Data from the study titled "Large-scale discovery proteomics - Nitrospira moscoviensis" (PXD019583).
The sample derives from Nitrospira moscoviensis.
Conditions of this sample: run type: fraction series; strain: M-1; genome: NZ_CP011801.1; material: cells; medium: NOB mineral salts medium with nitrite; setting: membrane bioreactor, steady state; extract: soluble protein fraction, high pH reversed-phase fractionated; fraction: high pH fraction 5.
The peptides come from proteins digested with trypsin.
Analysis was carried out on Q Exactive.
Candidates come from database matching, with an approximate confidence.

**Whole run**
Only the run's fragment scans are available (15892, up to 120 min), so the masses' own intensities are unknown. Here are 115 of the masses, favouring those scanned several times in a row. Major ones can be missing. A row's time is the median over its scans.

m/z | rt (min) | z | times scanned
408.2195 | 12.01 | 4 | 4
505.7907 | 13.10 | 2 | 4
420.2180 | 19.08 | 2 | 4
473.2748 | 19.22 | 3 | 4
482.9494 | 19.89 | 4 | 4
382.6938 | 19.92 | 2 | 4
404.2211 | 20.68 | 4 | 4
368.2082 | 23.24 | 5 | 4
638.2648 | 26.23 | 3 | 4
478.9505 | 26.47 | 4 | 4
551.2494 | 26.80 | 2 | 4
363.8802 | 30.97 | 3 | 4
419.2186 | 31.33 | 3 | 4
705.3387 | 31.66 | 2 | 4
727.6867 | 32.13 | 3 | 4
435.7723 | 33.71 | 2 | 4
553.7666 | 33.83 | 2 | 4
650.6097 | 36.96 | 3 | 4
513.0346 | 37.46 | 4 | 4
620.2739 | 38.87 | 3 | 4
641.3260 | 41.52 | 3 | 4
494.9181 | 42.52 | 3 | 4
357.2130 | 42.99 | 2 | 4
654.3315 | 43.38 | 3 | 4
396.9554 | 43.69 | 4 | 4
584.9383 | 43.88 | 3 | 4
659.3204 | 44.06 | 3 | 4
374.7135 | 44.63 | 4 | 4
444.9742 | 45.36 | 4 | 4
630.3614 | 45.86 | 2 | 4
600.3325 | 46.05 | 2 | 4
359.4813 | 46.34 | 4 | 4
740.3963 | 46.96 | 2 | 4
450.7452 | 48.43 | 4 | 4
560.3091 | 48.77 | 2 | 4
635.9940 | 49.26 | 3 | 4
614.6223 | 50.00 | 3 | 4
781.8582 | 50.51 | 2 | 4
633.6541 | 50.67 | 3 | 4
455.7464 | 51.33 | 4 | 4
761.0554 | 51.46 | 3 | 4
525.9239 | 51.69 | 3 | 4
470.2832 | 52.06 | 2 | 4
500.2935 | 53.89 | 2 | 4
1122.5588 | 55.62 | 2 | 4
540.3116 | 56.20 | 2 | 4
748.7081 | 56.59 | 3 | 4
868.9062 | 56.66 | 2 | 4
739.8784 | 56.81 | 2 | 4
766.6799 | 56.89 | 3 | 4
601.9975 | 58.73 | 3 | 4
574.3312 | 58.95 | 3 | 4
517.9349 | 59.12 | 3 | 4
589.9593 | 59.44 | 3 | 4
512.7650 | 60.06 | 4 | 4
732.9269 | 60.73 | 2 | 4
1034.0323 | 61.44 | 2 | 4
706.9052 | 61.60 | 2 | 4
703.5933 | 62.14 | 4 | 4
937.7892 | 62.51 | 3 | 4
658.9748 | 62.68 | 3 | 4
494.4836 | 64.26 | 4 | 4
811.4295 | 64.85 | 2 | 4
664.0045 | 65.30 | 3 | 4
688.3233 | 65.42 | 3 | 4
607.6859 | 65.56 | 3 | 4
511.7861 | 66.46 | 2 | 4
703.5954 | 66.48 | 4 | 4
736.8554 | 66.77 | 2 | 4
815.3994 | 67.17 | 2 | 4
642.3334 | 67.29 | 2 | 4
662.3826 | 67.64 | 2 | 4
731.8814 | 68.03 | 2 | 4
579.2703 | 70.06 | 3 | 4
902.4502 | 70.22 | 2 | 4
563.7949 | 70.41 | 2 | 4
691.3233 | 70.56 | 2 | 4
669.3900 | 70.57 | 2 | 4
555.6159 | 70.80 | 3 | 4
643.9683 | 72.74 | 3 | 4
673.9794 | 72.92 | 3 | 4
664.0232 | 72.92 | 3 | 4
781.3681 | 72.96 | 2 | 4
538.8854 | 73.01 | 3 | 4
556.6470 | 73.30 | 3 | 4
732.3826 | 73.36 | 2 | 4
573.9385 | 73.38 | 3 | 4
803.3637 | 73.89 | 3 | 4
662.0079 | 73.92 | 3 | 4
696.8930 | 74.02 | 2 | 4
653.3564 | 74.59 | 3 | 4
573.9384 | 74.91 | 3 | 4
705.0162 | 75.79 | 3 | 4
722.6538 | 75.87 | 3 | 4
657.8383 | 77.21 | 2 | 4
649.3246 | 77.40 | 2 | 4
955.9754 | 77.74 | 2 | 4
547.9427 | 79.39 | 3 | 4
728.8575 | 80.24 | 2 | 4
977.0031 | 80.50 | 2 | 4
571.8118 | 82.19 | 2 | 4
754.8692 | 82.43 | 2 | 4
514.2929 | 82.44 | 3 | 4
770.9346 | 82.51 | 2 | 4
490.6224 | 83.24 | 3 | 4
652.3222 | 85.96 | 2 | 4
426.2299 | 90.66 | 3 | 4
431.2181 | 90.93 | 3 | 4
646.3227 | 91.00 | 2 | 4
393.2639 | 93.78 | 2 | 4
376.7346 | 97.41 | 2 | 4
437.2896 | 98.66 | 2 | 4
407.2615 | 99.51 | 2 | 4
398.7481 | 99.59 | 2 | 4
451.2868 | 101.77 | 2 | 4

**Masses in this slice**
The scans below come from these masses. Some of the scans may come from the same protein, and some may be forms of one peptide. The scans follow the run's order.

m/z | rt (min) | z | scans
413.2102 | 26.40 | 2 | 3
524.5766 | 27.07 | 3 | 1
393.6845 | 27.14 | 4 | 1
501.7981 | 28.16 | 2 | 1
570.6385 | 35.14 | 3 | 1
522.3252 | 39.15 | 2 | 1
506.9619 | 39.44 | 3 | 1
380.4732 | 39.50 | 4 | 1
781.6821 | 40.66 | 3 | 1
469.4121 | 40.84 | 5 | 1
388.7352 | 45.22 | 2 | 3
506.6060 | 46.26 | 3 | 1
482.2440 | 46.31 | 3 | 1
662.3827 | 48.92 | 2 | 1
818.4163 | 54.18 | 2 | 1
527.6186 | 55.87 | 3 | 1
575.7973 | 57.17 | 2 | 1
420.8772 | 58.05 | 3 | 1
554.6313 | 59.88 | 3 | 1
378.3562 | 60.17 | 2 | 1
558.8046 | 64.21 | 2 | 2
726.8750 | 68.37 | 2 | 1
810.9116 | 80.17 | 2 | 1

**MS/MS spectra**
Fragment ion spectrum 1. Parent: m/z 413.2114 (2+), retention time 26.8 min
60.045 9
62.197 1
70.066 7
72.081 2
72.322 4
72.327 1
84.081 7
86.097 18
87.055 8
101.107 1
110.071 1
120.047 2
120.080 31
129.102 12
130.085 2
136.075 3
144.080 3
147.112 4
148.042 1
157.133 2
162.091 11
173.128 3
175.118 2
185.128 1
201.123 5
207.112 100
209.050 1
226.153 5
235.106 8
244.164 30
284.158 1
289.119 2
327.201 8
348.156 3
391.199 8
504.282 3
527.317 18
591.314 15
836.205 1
Peak labels: y1 +K at 147.11, y2 +P at 244.16, y3 +M[Oxidation] at 391.20, y4 +I at 504.28, y5 +S at 591.31, b2 +SF at 235.11, y1-H2O at 129.10, y1-NH3 at 130.09, y2-H2O at 226.15, y3-CH4SO at 327.20, y5-CH4SO at 527.32, a1 at 60.05, a2 at 207.11, internal SI-CO at 173.13, internal SI at 201.12, internal SIM[Oxidation] at 348.16, immonium P at 70.07, immonium K-NH3 at 84.08, immonium L/I at 86.10, immonium K at 101.11, immonium F at 120.08
Candidate peptides:
1) SFSIM[Oxidation]PK: 99%
Source protein: Putative Thiosulfate sulfurtransferase GlpE (NITMOv2_4164, A0A0K2GI61)

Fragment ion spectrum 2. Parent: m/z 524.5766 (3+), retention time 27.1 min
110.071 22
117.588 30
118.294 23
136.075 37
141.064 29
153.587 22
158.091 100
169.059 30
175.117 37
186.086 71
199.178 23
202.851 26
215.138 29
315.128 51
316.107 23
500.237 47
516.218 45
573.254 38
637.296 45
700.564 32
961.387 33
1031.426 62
Peak labels: y1 +R at 175.12, y4 +HGM at 500.24, y5 +H at 637.30, y8 +AYC[Carbamidomethyl] at 1031.43, y8++ at 516.22, b2 +NA at 186.09, b3 +E at 315.13, b2-NH3 at 169.06, a2 at 158.09, immonium H at 110.07, immonium Y at 136.08
Candidate peptides:
1) NAEIIAYC[Carbamidomethyl]HHGMR: 99%
Source protein: Putative Thiosulfate sulfurtransferase GlpE (NITMOv2_4164, A0A0K2GI61)

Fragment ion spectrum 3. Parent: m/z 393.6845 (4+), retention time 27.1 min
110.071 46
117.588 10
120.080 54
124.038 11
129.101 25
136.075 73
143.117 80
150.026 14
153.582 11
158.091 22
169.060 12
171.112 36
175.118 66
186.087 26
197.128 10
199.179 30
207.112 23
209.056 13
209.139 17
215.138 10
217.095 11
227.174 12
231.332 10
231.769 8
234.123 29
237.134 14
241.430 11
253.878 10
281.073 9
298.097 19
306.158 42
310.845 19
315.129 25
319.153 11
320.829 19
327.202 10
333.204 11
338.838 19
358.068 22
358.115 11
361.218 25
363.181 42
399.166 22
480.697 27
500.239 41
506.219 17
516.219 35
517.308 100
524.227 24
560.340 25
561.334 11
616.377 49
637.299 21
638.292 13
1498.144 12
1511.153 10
The same neutral mass as scan 2, in a different charge state and at about the same time. Recurring here: that scan's b2, b3, y1, y4, y5 and y8++.
Peak labels: y1 +R at 175.12, y2 +M at 306.16, y2++ at 153.58, y3 +G at 363.18, y4 +H at 500.24, y5 +H at 637.30, y5++ at 319.15, y6++ +C[Carbamidomethyl] at 399.17, y7++ +Y at 480.70, y8++ +A at 516.22, b2 +NA at 186.09, b3 +E at 315.13, b2-NH3 at 169.06, a2 at 158.09, immonium H at 110.07, immonium Y at 136.08
Candidate peptides:
1) NAEIIAYC[Carbamidomethyl]HHGMR: 99%
Source protein: Putative Thiosulfate sulfurtransferase GlpE (NITMOv2_4164, A0A0K2GI61)
Probably co-isolated: GIVGVVSR/2 at m/z 393.74, with b2 at 171.11, b4 at 327.20, y3 at 361.22, y5 at 517.31, y6 at 616.38

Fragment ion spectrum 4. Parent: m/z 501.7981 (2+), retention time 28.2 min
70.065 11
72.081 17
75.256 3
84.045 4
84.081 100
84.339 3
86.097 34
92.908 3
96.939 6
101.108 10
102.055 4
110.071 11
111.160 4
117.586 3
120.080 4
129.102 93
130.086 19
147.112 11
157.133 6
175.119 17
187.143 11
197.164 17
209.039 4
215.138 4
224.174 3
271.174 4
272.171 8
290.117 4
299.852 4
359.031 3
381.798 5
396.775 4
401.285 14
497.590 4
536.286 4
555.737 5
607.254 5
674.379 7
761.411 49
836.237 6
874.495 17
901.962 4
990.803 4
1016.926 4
Peak labels: y1 +R at 175.12, y3 +LL at 401.29, y6 +TGD at 674.38, y7 +S at 761.41, y8 +I at 874.50, y2-NH3 at 271.17, b2-H2O at 224.17, a1 at 101.11, immonium K-NH3 at 84.08, immonium L/I at 86.10
Candidate peptides:
1) KISTGDLLR: 99%
Source protein: Adenylate kinase (adk, A0A0K2G9N7)

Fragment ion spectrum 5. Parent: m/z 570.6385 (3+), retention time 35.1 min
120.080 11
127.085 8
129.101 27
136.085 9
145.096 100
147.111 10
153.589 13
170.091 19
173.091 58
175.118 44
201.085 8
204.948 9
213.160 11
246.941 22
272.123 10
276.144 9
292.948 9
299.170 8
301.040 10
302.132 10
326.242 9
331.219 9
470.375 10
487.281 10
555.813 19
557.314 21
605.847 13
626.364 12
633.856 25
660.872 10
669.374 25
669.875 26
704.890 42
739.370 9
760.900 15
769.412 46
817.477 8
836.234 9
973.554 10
Peak labels: y1 +R at 175.12, y2 +R at 331.22, y4 +PE at 557.31, y8 at 973.55, y8++ at 487.28, y9++ +H at 555.81, y11++ +GV at 633.86, y12++ +A at 669.37, y13++ +A at 704.89, y14++ +E at 769.41, b2 +TA at 173.09, b3 +E at 302.13, y14-NH3++ at 760.90, a2 at 145.10, internal AE at 201.09, internal AEA at 272.12, internal AAGV at 299.17, immonium F at 120.08, y12++ iso1 at 669.88
Candidate peptides:
1) TAEAAGVHGVFIPERR: 99%
Source protein: Putative TrmH family tRNA/rRNA methyltransferase YacO (yacO, A0A0K2GJM8)

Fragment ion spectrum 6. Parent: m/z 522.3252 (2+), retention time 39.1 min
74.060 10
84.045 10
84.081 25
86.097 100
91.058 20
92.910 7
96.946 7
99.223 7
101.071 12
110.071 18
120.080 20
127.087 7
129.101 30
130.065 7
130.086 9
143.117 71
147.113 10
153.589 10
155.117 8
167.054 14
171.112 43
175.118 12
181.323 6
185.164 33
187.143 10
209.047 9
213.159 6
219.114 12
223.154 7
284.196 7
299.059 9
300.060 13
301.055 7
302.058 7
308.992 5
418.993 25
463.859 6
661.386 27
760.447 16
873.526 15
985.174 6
Peak labels: y1 +K at 147.11, y6 at 661.39, y7 +V at 760.45, y8 +L at 873.53, b2 +AV at 171.11, b3 +L at 284.20, y1-H2O at 129.10, y1-NH3 at 130.09, a2 at 143.12, internal VL-CO at 185.16, internal VL at 213.16, immonium T at 74.06, immonium K-NH3 at 84.08, immonium L/I at 86.10
Candidate peptides:
1) AVLVSNTLVK: 90%
Source protein: Right handed beta helix domain-containing protein (NITMOv2_0994, A0A0K2G8Y9)

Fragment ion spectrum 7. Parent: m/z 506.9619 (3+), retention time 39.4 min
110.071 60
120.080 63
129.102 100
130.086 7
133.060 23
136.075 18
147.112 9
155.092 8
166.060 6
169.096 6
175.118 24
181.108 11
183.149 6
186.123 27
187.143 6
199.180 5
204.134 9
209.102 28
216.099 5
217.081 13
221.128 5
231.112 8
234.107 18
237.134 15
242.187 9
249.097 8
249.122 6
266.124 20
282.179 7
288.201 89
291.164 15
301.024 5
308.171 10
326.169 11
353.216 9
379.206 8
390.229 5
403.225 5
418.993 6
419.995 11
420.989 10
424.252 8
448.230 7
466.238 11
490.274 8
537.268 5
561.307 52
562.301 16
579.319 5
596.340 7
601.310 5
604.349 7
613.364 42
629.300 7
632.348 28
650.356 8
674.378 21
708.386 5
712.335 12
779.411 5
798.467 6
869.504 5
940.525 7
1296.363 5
Peak labels: y1 +R at 175.12, y2 +I at 288.20, y3 +D at 403.23, y5 +PL at 613.36, b2 +HQ at 266.12, b3 +I at 379.21, b4 +S at 466.24, b5 +I at 579.32, b6 +A at 650.36, y5-NH3 at 596.34, b2-NH3 at 249.10, b4-H2O at 448.23, b5-H2O at 561.31, b5-NH3 at 562.30, b6-H2O at 632.35, internal PLD at 326.17, immonium H at 110.07
Candidate peptides:
1) HQISIAAGKPLDIR: 99%
Source protein: Pyruvate carboxylase, subunit A (pycA, A0A0K2GAB2)
Probably co-isolated: VHATGYTIIGNVSGK/3 at m/z 506.27, with y1 at 147.11, y2 at 204.13, b2 at 237.13, y3 at 291.16, b3 at 308.17, y4 at 390.23, b6 at 629.30, y7 at 674.38

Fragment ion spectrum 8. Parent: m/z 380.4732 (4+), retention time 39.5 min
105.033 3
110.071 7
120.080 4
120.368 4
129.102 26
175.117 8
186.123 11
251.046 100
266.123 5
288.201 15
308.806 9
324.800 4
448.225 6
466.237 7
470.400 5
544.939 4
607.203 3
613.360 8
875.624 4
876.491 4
Same neutral mass as scan 7, in a different charge state and at about the same time. The peaks in common include that scan's b2, b4, y1, y2 and y5.
Peak labels: y1 +R at 175.12, y2 +I at 288.20, y5 +PLD at 613.36, b2 +HQ at 266.12, b4 +IS at 466.24, b4-H2O at 448.23, immonium H at 110.07
Candidate peptides:
1) HQISIAAGKPLDIR: 90%
Source protein: Pyruvate carboxylase, subunit A (pycA, A0A0K2GAB2)

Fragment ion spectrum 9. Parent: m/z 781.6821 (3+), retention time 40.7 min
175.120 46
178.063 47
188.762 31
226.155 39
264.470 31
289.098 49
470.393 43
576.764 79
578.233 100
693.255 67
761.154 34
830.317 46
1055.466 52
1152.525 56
Peak labels: y1 +R at 175.12, y5 at 578.23, y6 +D at 693.26, y7 +H at 830.32, y9 +PK at 1055.47, y10 +P at 1152.53, y10++ at 576.76, b2 +C[Carbamidomethyl]Q at 289.10, internal PK at 226.16
Candidate peptides:
1) C[Carbamidomethyl]QATFHVEFAPPKHDGAC[Carbamidomethyl]DR: 90%
Source protein: Adenylate kinase (adk, A0A0K2G9N7)

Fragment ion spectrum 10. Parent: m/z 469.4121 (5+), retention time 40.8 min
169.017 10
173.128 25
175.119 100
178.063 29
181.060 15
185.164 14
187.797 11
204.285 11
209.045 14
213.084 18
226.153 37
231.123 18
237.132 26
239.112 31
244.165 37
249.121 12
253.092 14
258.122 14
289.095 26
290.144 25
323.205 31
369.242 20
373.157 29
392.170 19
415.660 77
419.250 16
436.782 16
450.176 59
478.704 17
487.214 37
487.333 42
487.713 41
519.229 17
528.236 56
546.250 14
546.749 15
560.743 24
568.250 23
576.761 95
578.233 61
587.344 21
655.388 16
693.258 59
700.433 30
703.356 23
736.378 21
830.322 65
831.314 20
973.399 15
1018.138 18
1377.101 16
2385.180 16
Same neutral mass as scan 9, at another charge and at about the same time. The peaks in common include scan 9's b2, y1, y5, y6, y7 and y10++.
Peak labels: y1 +R at 175.12, y2 +D at 290.14, y3 +C[Carbamidomethyl] at 450.18, y5 +GA at 578.23, y6 +D at 693.26, y7 +H at 830.32, y7++ at 415.66, y9++ +PK at 528.24, y10++ +P at 576.76, b2 +C[Carbamidomethyl]Q at 289.10, b6++ at 373.16, b8++ +VE at 487.21, b9++ +F at 560.74, y9-H2O++ at 519.23, y10-NH3++ at 568.25, b8-NH3++ at 478.70, internal PK at 226.15, internal HV at 237.13, internal TF at 249.12, internal HD at 253.09, internal PPK at 323.21, b8++ iso1 at 487.71
Candidate peptides:
1) C[Carbamidomethyl]QATFHVEFAPPKHDGAC[Carbamidomethyl]DR: 99%
Source protein: Adenylate kinase (adk, A0A0K2G9N7)

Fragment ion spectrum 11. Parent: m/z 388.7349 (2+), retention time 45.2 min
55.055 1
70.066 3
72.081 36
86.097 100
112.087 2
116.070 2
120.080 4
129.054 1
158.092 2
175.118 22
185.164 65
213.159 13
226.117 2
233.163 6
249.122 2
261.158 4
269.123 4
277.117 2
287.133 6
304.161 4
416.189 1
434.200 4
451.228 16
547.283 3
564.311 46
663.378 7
Peak labels: nothing assigned
Candidate peptides: unidentified

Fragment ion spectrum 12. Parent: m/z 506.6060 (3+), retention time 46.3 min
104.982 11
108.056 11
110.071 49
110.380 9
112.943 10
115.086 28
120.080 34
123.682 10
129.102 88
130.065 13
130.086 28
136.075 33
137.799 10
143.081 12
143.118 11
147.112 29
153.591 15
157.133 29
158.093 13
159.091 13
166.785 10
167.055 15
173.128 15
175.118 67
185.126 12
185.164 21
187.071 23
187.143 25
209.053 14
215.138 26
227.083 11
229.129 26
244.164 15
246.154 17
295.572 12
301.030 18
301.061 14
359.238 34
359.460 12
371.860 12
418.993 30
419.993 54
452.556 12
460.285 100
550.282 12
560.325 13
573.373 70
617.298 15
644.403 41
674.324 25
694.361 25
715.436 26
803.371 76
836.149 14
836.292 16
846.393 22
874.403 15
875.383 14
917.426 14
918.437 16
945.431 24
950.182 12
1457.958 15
Peak labels: y1 +R at 175.12, y2 +A at 246.15, y3 +I at 359.24, y4 +T at 460.29, y5 +I at 573.37, y6 +A at 644.40, y7 +A at 715.44, b5 at 617.30, b6 +G at 674.32, b7 +E at 803.37, b8 +A at 874.40, b9 +A at 945.43, y1-NH3 at 158.09, y2-NH3 at 229.13, y13-NH3++ at 694.36
Candidate peptides:
1) LRDTMGEAAITIAR: 99%
Source protein: Pyruvate carboxylase, subunit A (pycA, A0A0K2GAB2)

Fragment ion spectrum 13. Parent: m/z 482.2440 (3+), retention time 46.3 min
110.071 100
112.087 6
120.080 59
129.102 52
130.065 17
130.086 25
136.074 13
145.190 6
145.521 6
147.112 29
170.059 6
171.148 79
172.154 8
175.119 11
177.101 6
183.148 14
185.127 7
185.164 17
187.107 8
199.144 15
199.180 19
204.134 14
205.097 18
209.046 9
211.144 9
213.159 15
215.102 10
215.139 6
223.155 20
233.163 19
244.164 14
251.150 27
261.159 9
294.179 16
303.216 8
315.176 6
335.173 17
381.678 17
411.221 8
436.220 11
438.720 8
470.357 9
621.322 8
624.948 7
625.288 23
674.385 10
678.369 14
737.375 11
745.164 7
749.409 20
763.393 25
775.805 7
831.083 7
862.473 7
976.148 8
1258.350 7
Peak labels: y1 +K at 147.11, y2 +F at 294.18, b2 +HL at 251.15, b6 at 625.29, b7++ +H at 381.68, y1-H2O at 129.10, y1-NH3 at 130.09, a2 at 223.16, immonium H at 110.07, immonium F at 120.08
Candidate peptides:
1) HLTGTDHIFEFK: 90%
Source protein: Toxin-antitoxin system, toxin component, RelE family (NITMOv2_1378, A0A0K2GA31)

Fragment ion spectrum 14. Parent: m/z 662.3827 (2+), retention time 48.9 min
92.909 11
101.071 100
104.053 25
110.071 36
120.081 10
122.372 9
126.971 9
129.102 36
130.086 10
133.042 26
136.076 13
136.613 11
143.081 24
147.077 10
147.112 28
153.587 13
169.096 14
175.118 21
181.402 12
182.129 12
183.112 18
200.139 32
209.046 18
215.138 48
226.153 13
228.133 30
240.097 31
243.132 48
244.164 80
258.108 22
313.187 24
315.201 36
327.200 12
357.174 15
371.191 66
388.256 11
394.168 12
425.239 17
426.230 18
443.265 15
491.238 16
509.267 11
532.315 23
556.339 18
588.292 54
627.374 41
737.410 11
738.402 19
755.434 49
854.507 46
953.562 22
Peak labels: y1 +K at 147.11, y2 +P at 244.16, y3 +A at 315.20, y4 +Q at 443.27, y5 +L at 556.34, y6 +A at 627.37, y7 +Q at 755.43, y8 +V at 854.51, y9 +V at 953.56, b2 +LE at 243.13, b3 +Q at 371.19, y1-H2O at 129.10, y1-NH3 at 130.09, y2-H2O at 226.15, y4-NH3 at 426.23, y7-NH3 at 738.40, a2 at 215.14, internal AP at 169.10, internal QV-CO at 200.14, internal QV at 228.13, internal EQ-H2O at 240.10, internal EQ at 258.11, internal QAL at 313.19, internal QVV at 327.20, internal EQV at 357.17, immonium Q at 101.07
Candidate peptides:
1) LEQVVQALQAPK: 99%
Source protein: UDP-N-acetylmuramoyl-tripeptide--D-alanyl-D-alanine ligase (murF, A0A0K2G873)

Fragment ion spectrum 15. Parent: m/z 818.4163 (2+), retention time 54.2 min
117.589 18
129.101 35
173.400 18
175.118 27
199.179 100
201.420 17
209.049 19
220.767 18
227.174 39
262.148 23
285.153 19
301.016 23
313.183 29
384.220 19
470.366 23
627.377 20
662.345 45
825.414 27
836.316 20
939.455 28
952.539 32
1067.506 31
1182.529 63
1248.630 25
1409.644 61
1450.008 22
Peak labels: y1 +R at 175.12, y2 +S at 262.15, y6 at 662.35, y7 +Y at 825.41, y8 +N at 939.46, y9 +Q at 1067.51, y10 +D at 1182.53, y13 +AGV at 1409.64, b2 +II at 227.17, a2 at 199.18
Candidate peptides:
1) IIAGVDQNYTGEISR: 99%
Source protein: Energy-dependent translational throttle protein EttA (yjjK, A0A0K2GK24)

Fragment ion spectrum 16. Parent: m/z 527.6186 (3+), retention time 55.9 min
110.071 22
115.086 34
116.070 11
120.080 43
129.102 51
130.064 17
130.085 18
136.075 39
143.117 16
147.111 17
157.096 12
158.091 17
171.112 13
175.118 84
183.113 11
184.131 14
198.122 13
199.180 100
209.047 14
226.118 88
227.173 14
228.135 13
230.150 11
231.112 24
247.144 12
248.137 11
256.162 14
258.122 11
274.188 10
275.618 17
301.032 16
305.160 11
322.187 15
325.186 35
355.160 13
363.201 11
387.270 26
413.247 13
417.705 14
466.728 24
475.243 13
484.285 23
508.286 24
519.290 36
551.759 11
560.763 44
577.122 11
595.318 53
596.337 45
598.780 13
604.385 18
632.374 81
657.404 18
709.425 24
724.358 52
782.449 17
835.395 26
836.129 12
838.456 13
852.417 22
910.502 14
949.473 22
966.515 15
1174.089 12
Peak labels: y1 +R at 175.12, y2 +F at 322.19, y4 +SV at 508.29, y5 +S at 595.32, y6 +E at 724.36, y7 +Q at 852.42, y8 +P at 949.47, y8++ at 475.24, b5 at 519.29, b6 +L at 632.37, y1-NH3 at 158.09, y2-NH3 at 305.16, y7-NH3 at 835.40, y7-H2O++ at 417.71, y8-NH3++ at 466.73, internal GIG at 228.14, internal PQE at 355.16, immonium F at 120.08, immonium Y at 136.08
Candidate peptides:
1) KGIGYLPQESSVFR: 99%
Source protein: Putative lipopolysaccharide transport protein B: ATP-binding component of ABC superfamily (lptB, A0A0K2G9P8)

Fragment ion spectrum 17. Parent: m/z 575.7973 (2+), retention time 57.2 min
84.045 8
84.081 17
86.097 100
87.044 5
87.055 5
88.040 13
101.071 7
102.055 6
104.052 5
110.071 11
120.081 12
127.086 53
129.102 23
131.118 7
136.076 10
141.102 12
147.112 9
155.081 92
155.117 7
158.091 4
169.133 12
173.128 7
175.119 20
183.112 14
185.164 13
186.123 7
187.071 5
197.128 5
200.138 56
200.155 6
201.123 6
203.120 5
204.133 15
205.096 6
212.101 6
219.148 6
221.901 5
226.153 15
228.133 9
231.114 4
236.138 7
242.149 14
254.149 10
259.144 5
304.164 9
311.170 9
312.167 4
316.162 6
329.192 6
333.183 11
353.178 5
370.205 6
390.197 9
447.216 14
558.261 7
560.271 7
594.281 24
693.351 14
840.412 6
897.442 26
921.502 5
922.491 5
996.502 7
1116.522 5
Peak labels: y1 +K at 147.11, y2 +G at 204.13, y4 +GE at 390.20, y5 +G at 447.22, y6 +F at 594.28, y7 +V at 693.35, y8 +F at 840.41, y9 +G at 897.44, y10 +V at 996.50, b2 +GP at 155.08, b3 +V at 254.15, b4 +G at 311.17, y1-H2O at 129.10, y2-H2O at 186.12, b3-H2O at 236.14, a2 at 127.09, a3 at 226.15, internal VGF at 304.16, immonium E-H2O at 84.05, immonium K-NH3 at 84.08, immonium E at 102.06, immonium F at 120.08
Candidate peptides:
1) GPVGFVFGGEGK: 99%
Source protein: Putative TrmH family tRNA/rRNA methyltransferase YacO (yacO, A0A0K2GJM8)

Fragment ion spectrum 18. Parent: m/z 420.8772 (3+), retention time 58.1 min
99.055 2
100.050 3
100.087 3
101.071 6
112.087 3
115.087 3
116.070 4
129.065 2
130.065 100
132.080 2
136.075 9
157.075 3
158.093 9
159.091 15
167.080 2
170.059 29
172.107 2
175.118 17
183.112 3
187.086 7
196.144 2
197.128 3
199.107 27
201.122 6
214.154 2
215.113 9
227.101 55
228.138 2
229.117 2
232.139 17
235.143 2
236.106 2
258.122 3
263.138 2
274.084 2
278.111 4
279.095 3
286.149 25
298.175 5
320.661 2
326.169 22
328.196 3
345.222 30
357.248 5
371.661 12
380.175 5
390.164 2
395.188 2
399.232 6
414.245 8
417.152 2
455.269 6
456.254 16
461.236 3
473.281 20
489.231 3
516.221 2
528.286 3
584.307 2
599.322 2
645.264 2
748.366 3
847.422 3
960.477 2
Peak labels: y7 at 748.37, b4 at 456.25, a1 at 101.07, a2 at 214.15
Candidate peptides:
1) QLVDGGFGDPQK: 55%
2) anything else: 45%
Source protein: Uncharacterized protein (NITMOv2_2142, A0A0K2GCH5), if the peptide is right

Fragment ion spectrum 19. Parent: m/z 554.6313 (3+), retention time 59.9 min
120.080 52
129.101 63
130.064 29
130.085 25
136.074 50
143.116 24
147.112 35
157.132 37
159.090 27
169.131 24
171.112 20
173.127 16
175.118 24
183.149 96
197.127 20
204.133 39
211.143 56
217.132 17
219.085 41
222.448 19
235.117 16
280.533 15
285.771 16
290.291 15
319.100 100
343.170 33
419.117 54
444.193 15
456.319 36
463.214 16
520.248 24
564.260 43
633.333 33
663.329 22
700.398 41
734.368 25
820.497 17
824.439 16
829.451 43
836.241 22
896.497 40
Peak labels: y1 +K at 147.11, y2 +G at 204.13, y5 +GSN[Deamidated] at 463.21, y6 +T at 564.26, y7 +V at 663.33, y8 +A at 734.37, b4 at 520.25, b5 +I at 633.33, b7 +PV at 829.45, y1-H2O at 129.10, y1-NH3 at 130.09, immonium F at 120.08
Candidate peptides:
1) SRFEIPVVAVTGSN[Deamidated]GK: 95%
Source protein: UDP-N-acetylmuramoyl-tripeptide--D-alanyl-D-alanine ligase (murF, A0A0K2G873)

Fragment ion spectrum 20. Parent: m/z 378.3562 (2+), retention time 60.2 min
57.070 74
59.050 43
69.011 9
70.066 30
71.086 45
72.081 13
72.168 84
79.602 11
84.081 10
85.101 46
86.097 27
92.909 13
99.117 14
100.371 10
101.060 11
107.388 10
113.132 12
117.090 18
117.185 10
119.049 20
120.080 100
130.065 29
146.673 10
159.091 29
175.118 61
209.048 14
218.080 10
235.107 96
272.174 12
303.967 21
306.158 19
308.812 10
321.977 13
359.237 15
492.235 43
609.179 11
Peak labels: nothing assigned
Candidate peptides: unidentified

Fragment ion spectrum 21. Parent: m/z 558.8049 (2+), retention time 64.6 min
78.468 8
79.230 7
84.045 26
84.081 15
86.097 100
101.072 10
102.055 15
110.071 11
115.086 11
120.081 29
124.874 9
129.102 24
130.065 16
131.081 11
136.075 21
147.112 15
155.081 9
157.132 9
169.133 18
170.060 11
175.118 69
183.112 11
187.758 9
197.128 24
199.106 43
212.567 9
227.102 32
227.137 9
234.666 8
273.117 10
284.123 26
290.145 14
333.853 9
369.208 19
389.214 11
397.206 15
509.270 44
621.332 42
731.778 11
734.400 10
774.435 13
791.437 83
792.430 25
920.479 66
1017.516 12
Peak labels: y1 +R at 175.12, y2 +D at 290.15, y5 +FAL at 621.33, y7 +GL at 791.44, y8 +E at 920.48, y9++ +P at 509.27, b2 +VP at 197.13, y2-NH3 at 273.12, a2 at 169.13, internal PE-CO at 199.11, internal PE at 227.10, internal PEG at 284.12, internal GLFA at 389.21, internal PEGL at 397.21, immonium E-H2O at 84.05, immonium L/I at 86.10, immonium E at 102.06, immonium F at 120.08
Candidate peptides:
1) VPEGLFALDR: 99%
Source protein: Putative Patatin-like phospholipase (NITMOv2_3043, A0A0K2GER8)

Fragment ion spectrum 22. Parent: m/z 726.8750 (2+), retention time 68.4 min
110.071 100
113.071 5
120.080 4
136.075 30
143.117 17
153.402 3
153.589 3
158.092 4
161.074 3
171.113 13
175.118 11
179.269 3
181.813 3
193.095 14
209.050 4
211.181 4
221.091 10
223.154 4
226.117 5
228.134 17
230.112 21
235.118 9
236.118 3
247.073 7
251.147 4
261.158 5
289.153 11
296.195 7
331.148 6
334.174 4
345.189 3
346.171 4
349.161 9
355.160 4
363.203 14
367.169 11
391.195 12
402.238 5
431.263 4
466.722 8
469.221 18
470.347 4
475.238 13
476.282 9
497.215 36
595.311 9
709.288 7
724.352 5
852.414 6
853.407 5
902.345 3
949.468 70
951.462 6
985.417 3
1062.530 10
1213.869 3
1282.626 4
Compared with scan 16, the neutral mass is about 128.10 Da lighter. Recurring here: scan 16's y1, y5, y6, y7, y8 and y8++. Shifted by that mass: that scan's b5 to 391.20 (b4 here).
Peak labels: y1 +R at 175.12, y5 at 595.31, y6 +E at 724.35, y7 +Q at 852.41, y8 +P at 949.47, y8++ at 475.24, y9 +L at 1062.53, y11 +GY at 1282.63, b2 +GI at 171.11, b3 +G at 228.13, b4 +Y at 391.20, y1-NH3 at 158.09, y8-NH3++ at 466.72, a2 at 143.12, a4 at 363.20, internal IGY at 334.17, internal PQE at 355.16, immonium F at 120.08, immonium Y at 136.08
Candidate peptides:
1) GIGYLPQESSVFR: 99%
Source protein: Putative lipopolysaccharide transport protein B: ATP-binding component of ABC superfamily (lptB, A0A0K2G9P8)

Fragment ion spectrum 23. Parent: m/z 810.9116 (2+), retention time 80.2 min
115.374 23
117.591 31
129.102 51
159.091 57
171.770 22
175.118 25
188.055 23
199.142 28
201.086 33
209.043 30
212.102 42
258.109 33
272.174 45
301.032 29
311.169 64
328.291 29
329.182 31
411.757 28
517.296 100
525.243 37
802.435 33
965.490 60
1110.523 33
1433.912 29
Peak labels: y5 at 517.30, y8 +GLD at 802.44, y9 +Y at 965.49, b2 +EA at 201.09, b3 +G at 258.11, y1-H2O at 129.10, b5-H2O at 525.24, immonium W at 159.09
Candidate peptides:
1) EAGVWIYGLDPTATK: 90%
Source protein: Putative TrmH family tRNA/rRNA methyltransferase YacO (yacO, A0A0K2GJM8)

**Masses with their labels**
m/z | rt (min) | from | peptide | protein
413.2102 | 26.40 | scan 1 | SFSIM[Oxidation]PK | Putative Thiosulfate sulfurtransferase GlpE (A0A0K2GI61)
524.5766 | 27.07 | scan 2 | NAEIIAYC[Carbamidomethyl]HHGMR | Putative Thiosulfate sulfurtransferase GlpE (A0A0K2GI61)
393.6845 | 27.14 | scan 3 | NAEIIAYC[Carbamidomethyl]HHGMR | Putative Thiosulfate sulfurtransferase GlpE (A0A0K2GI61)
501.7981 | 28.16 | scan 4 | KISTGDLLR | adk
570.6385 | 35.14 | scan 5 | TAEAAGVHGVFIPERR | yacO
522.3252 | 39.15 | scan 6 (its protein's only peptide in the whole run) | AVLVSNTLVK | Right handed beta helix domain-containing protein (A0A0K2G8Y9) (rests on one peptide)
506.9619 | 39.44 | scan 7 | HQISIAAGKPLDIR | pycA
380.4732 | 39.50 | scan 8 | HQISIAAGKPLDIR | pycA
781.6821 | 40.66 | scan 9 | C[Carbamidomethyl]QATFHVEFAPPKHDGAC[Carbamidomethyl]DR | adk
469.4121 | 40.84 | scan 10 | C[Carbamidomethyl]QATFHVEFAPPKHDGAC[Carbamidomethyl]DR | adk
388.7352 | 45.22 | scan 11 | no label | -
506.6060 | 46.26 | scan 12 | LRDTMGEAAITIAR | pycA
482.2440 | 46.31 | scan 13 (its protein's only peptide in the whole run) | HLTGTDHIFEFK | Toxin-antitoxin system, toxin component, RelE family (A0A0K2GA31) (rests on one peptide)
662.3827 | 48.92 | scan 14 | LEQVVQALQAPK | murF
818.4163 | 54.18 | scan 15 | IIAGVDQNYTGEISR | yjjK
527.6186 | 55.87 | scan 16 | KGIGYLPQESSVFR | lptB
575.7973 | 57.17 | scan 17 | GPVGFVFGGEGK | yacO
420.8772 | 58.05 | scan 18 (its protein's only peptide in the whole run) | QLVDGGFGDPQK (uncertain) | Uncharacterized protein (A0A0K2GCH5), if the peptide is right (rests on one peptide)
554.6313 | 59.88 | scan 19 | SRFEIPVVAVTGSN[Deamidated]GK | murF
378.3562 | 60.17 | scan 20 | no label | -
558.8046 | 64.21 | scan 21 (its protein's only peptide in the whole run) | VPEGLFALDR | Putative Patatin-like phospholipase (A0A0K2GER8) (rests on one peptide)
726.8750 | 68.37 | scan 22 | GIGYLPQESSVFR | lptB
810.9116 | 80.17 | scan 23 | EAGVWIYGLDPTATK | yacO

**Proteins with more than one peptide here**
- Scans 1, 2 and 3: 2 peptides of Putative Thiosulfate sulfurtransferase GlpE (NITMOv2_4164, A0A0K2GI61). These scans cover residues 2-8 and 57-69 of its 106 residues.
- Scans 4, 9 and 10: 2 peptides of Adenylate kinase (adk, A0A0K2G9N7). These scans cover residues 28-36 and 133-152 of its 218 residues.
- Scans 5, 17 and 23: 3 peptides of Putative TrmH family tRNA/rRNA methyltransferase YacO (yacO, A0A0K2GJM8). These scans cover residues 122-137, 173-187 and 196-207 of its 256 residues.
- Scans 7, 8 and 12: 2 peptides of Pyruvate carboxylase, subunit A (pycA, A0A0K2GAB2). These scans cover residues 275-288 and 335-348 of its 497 residues.
- Scans 14 and 19: 2 peptides of UDP-N-acetylmuramoyl-tripeptide--D-alanyl-D-alanine ligase (murF, A0A0K2G873). These scans cover residues 114-129 and 463-474 of its 481 residues.
- Scans 16 and 22: 2 peptides of Putative lipopolysaccharide transport protein B: ATP-binding component of ABC superfamily (lptB, A0A0K2G9P8). These scans cover residues 98-111 of its 260 residues.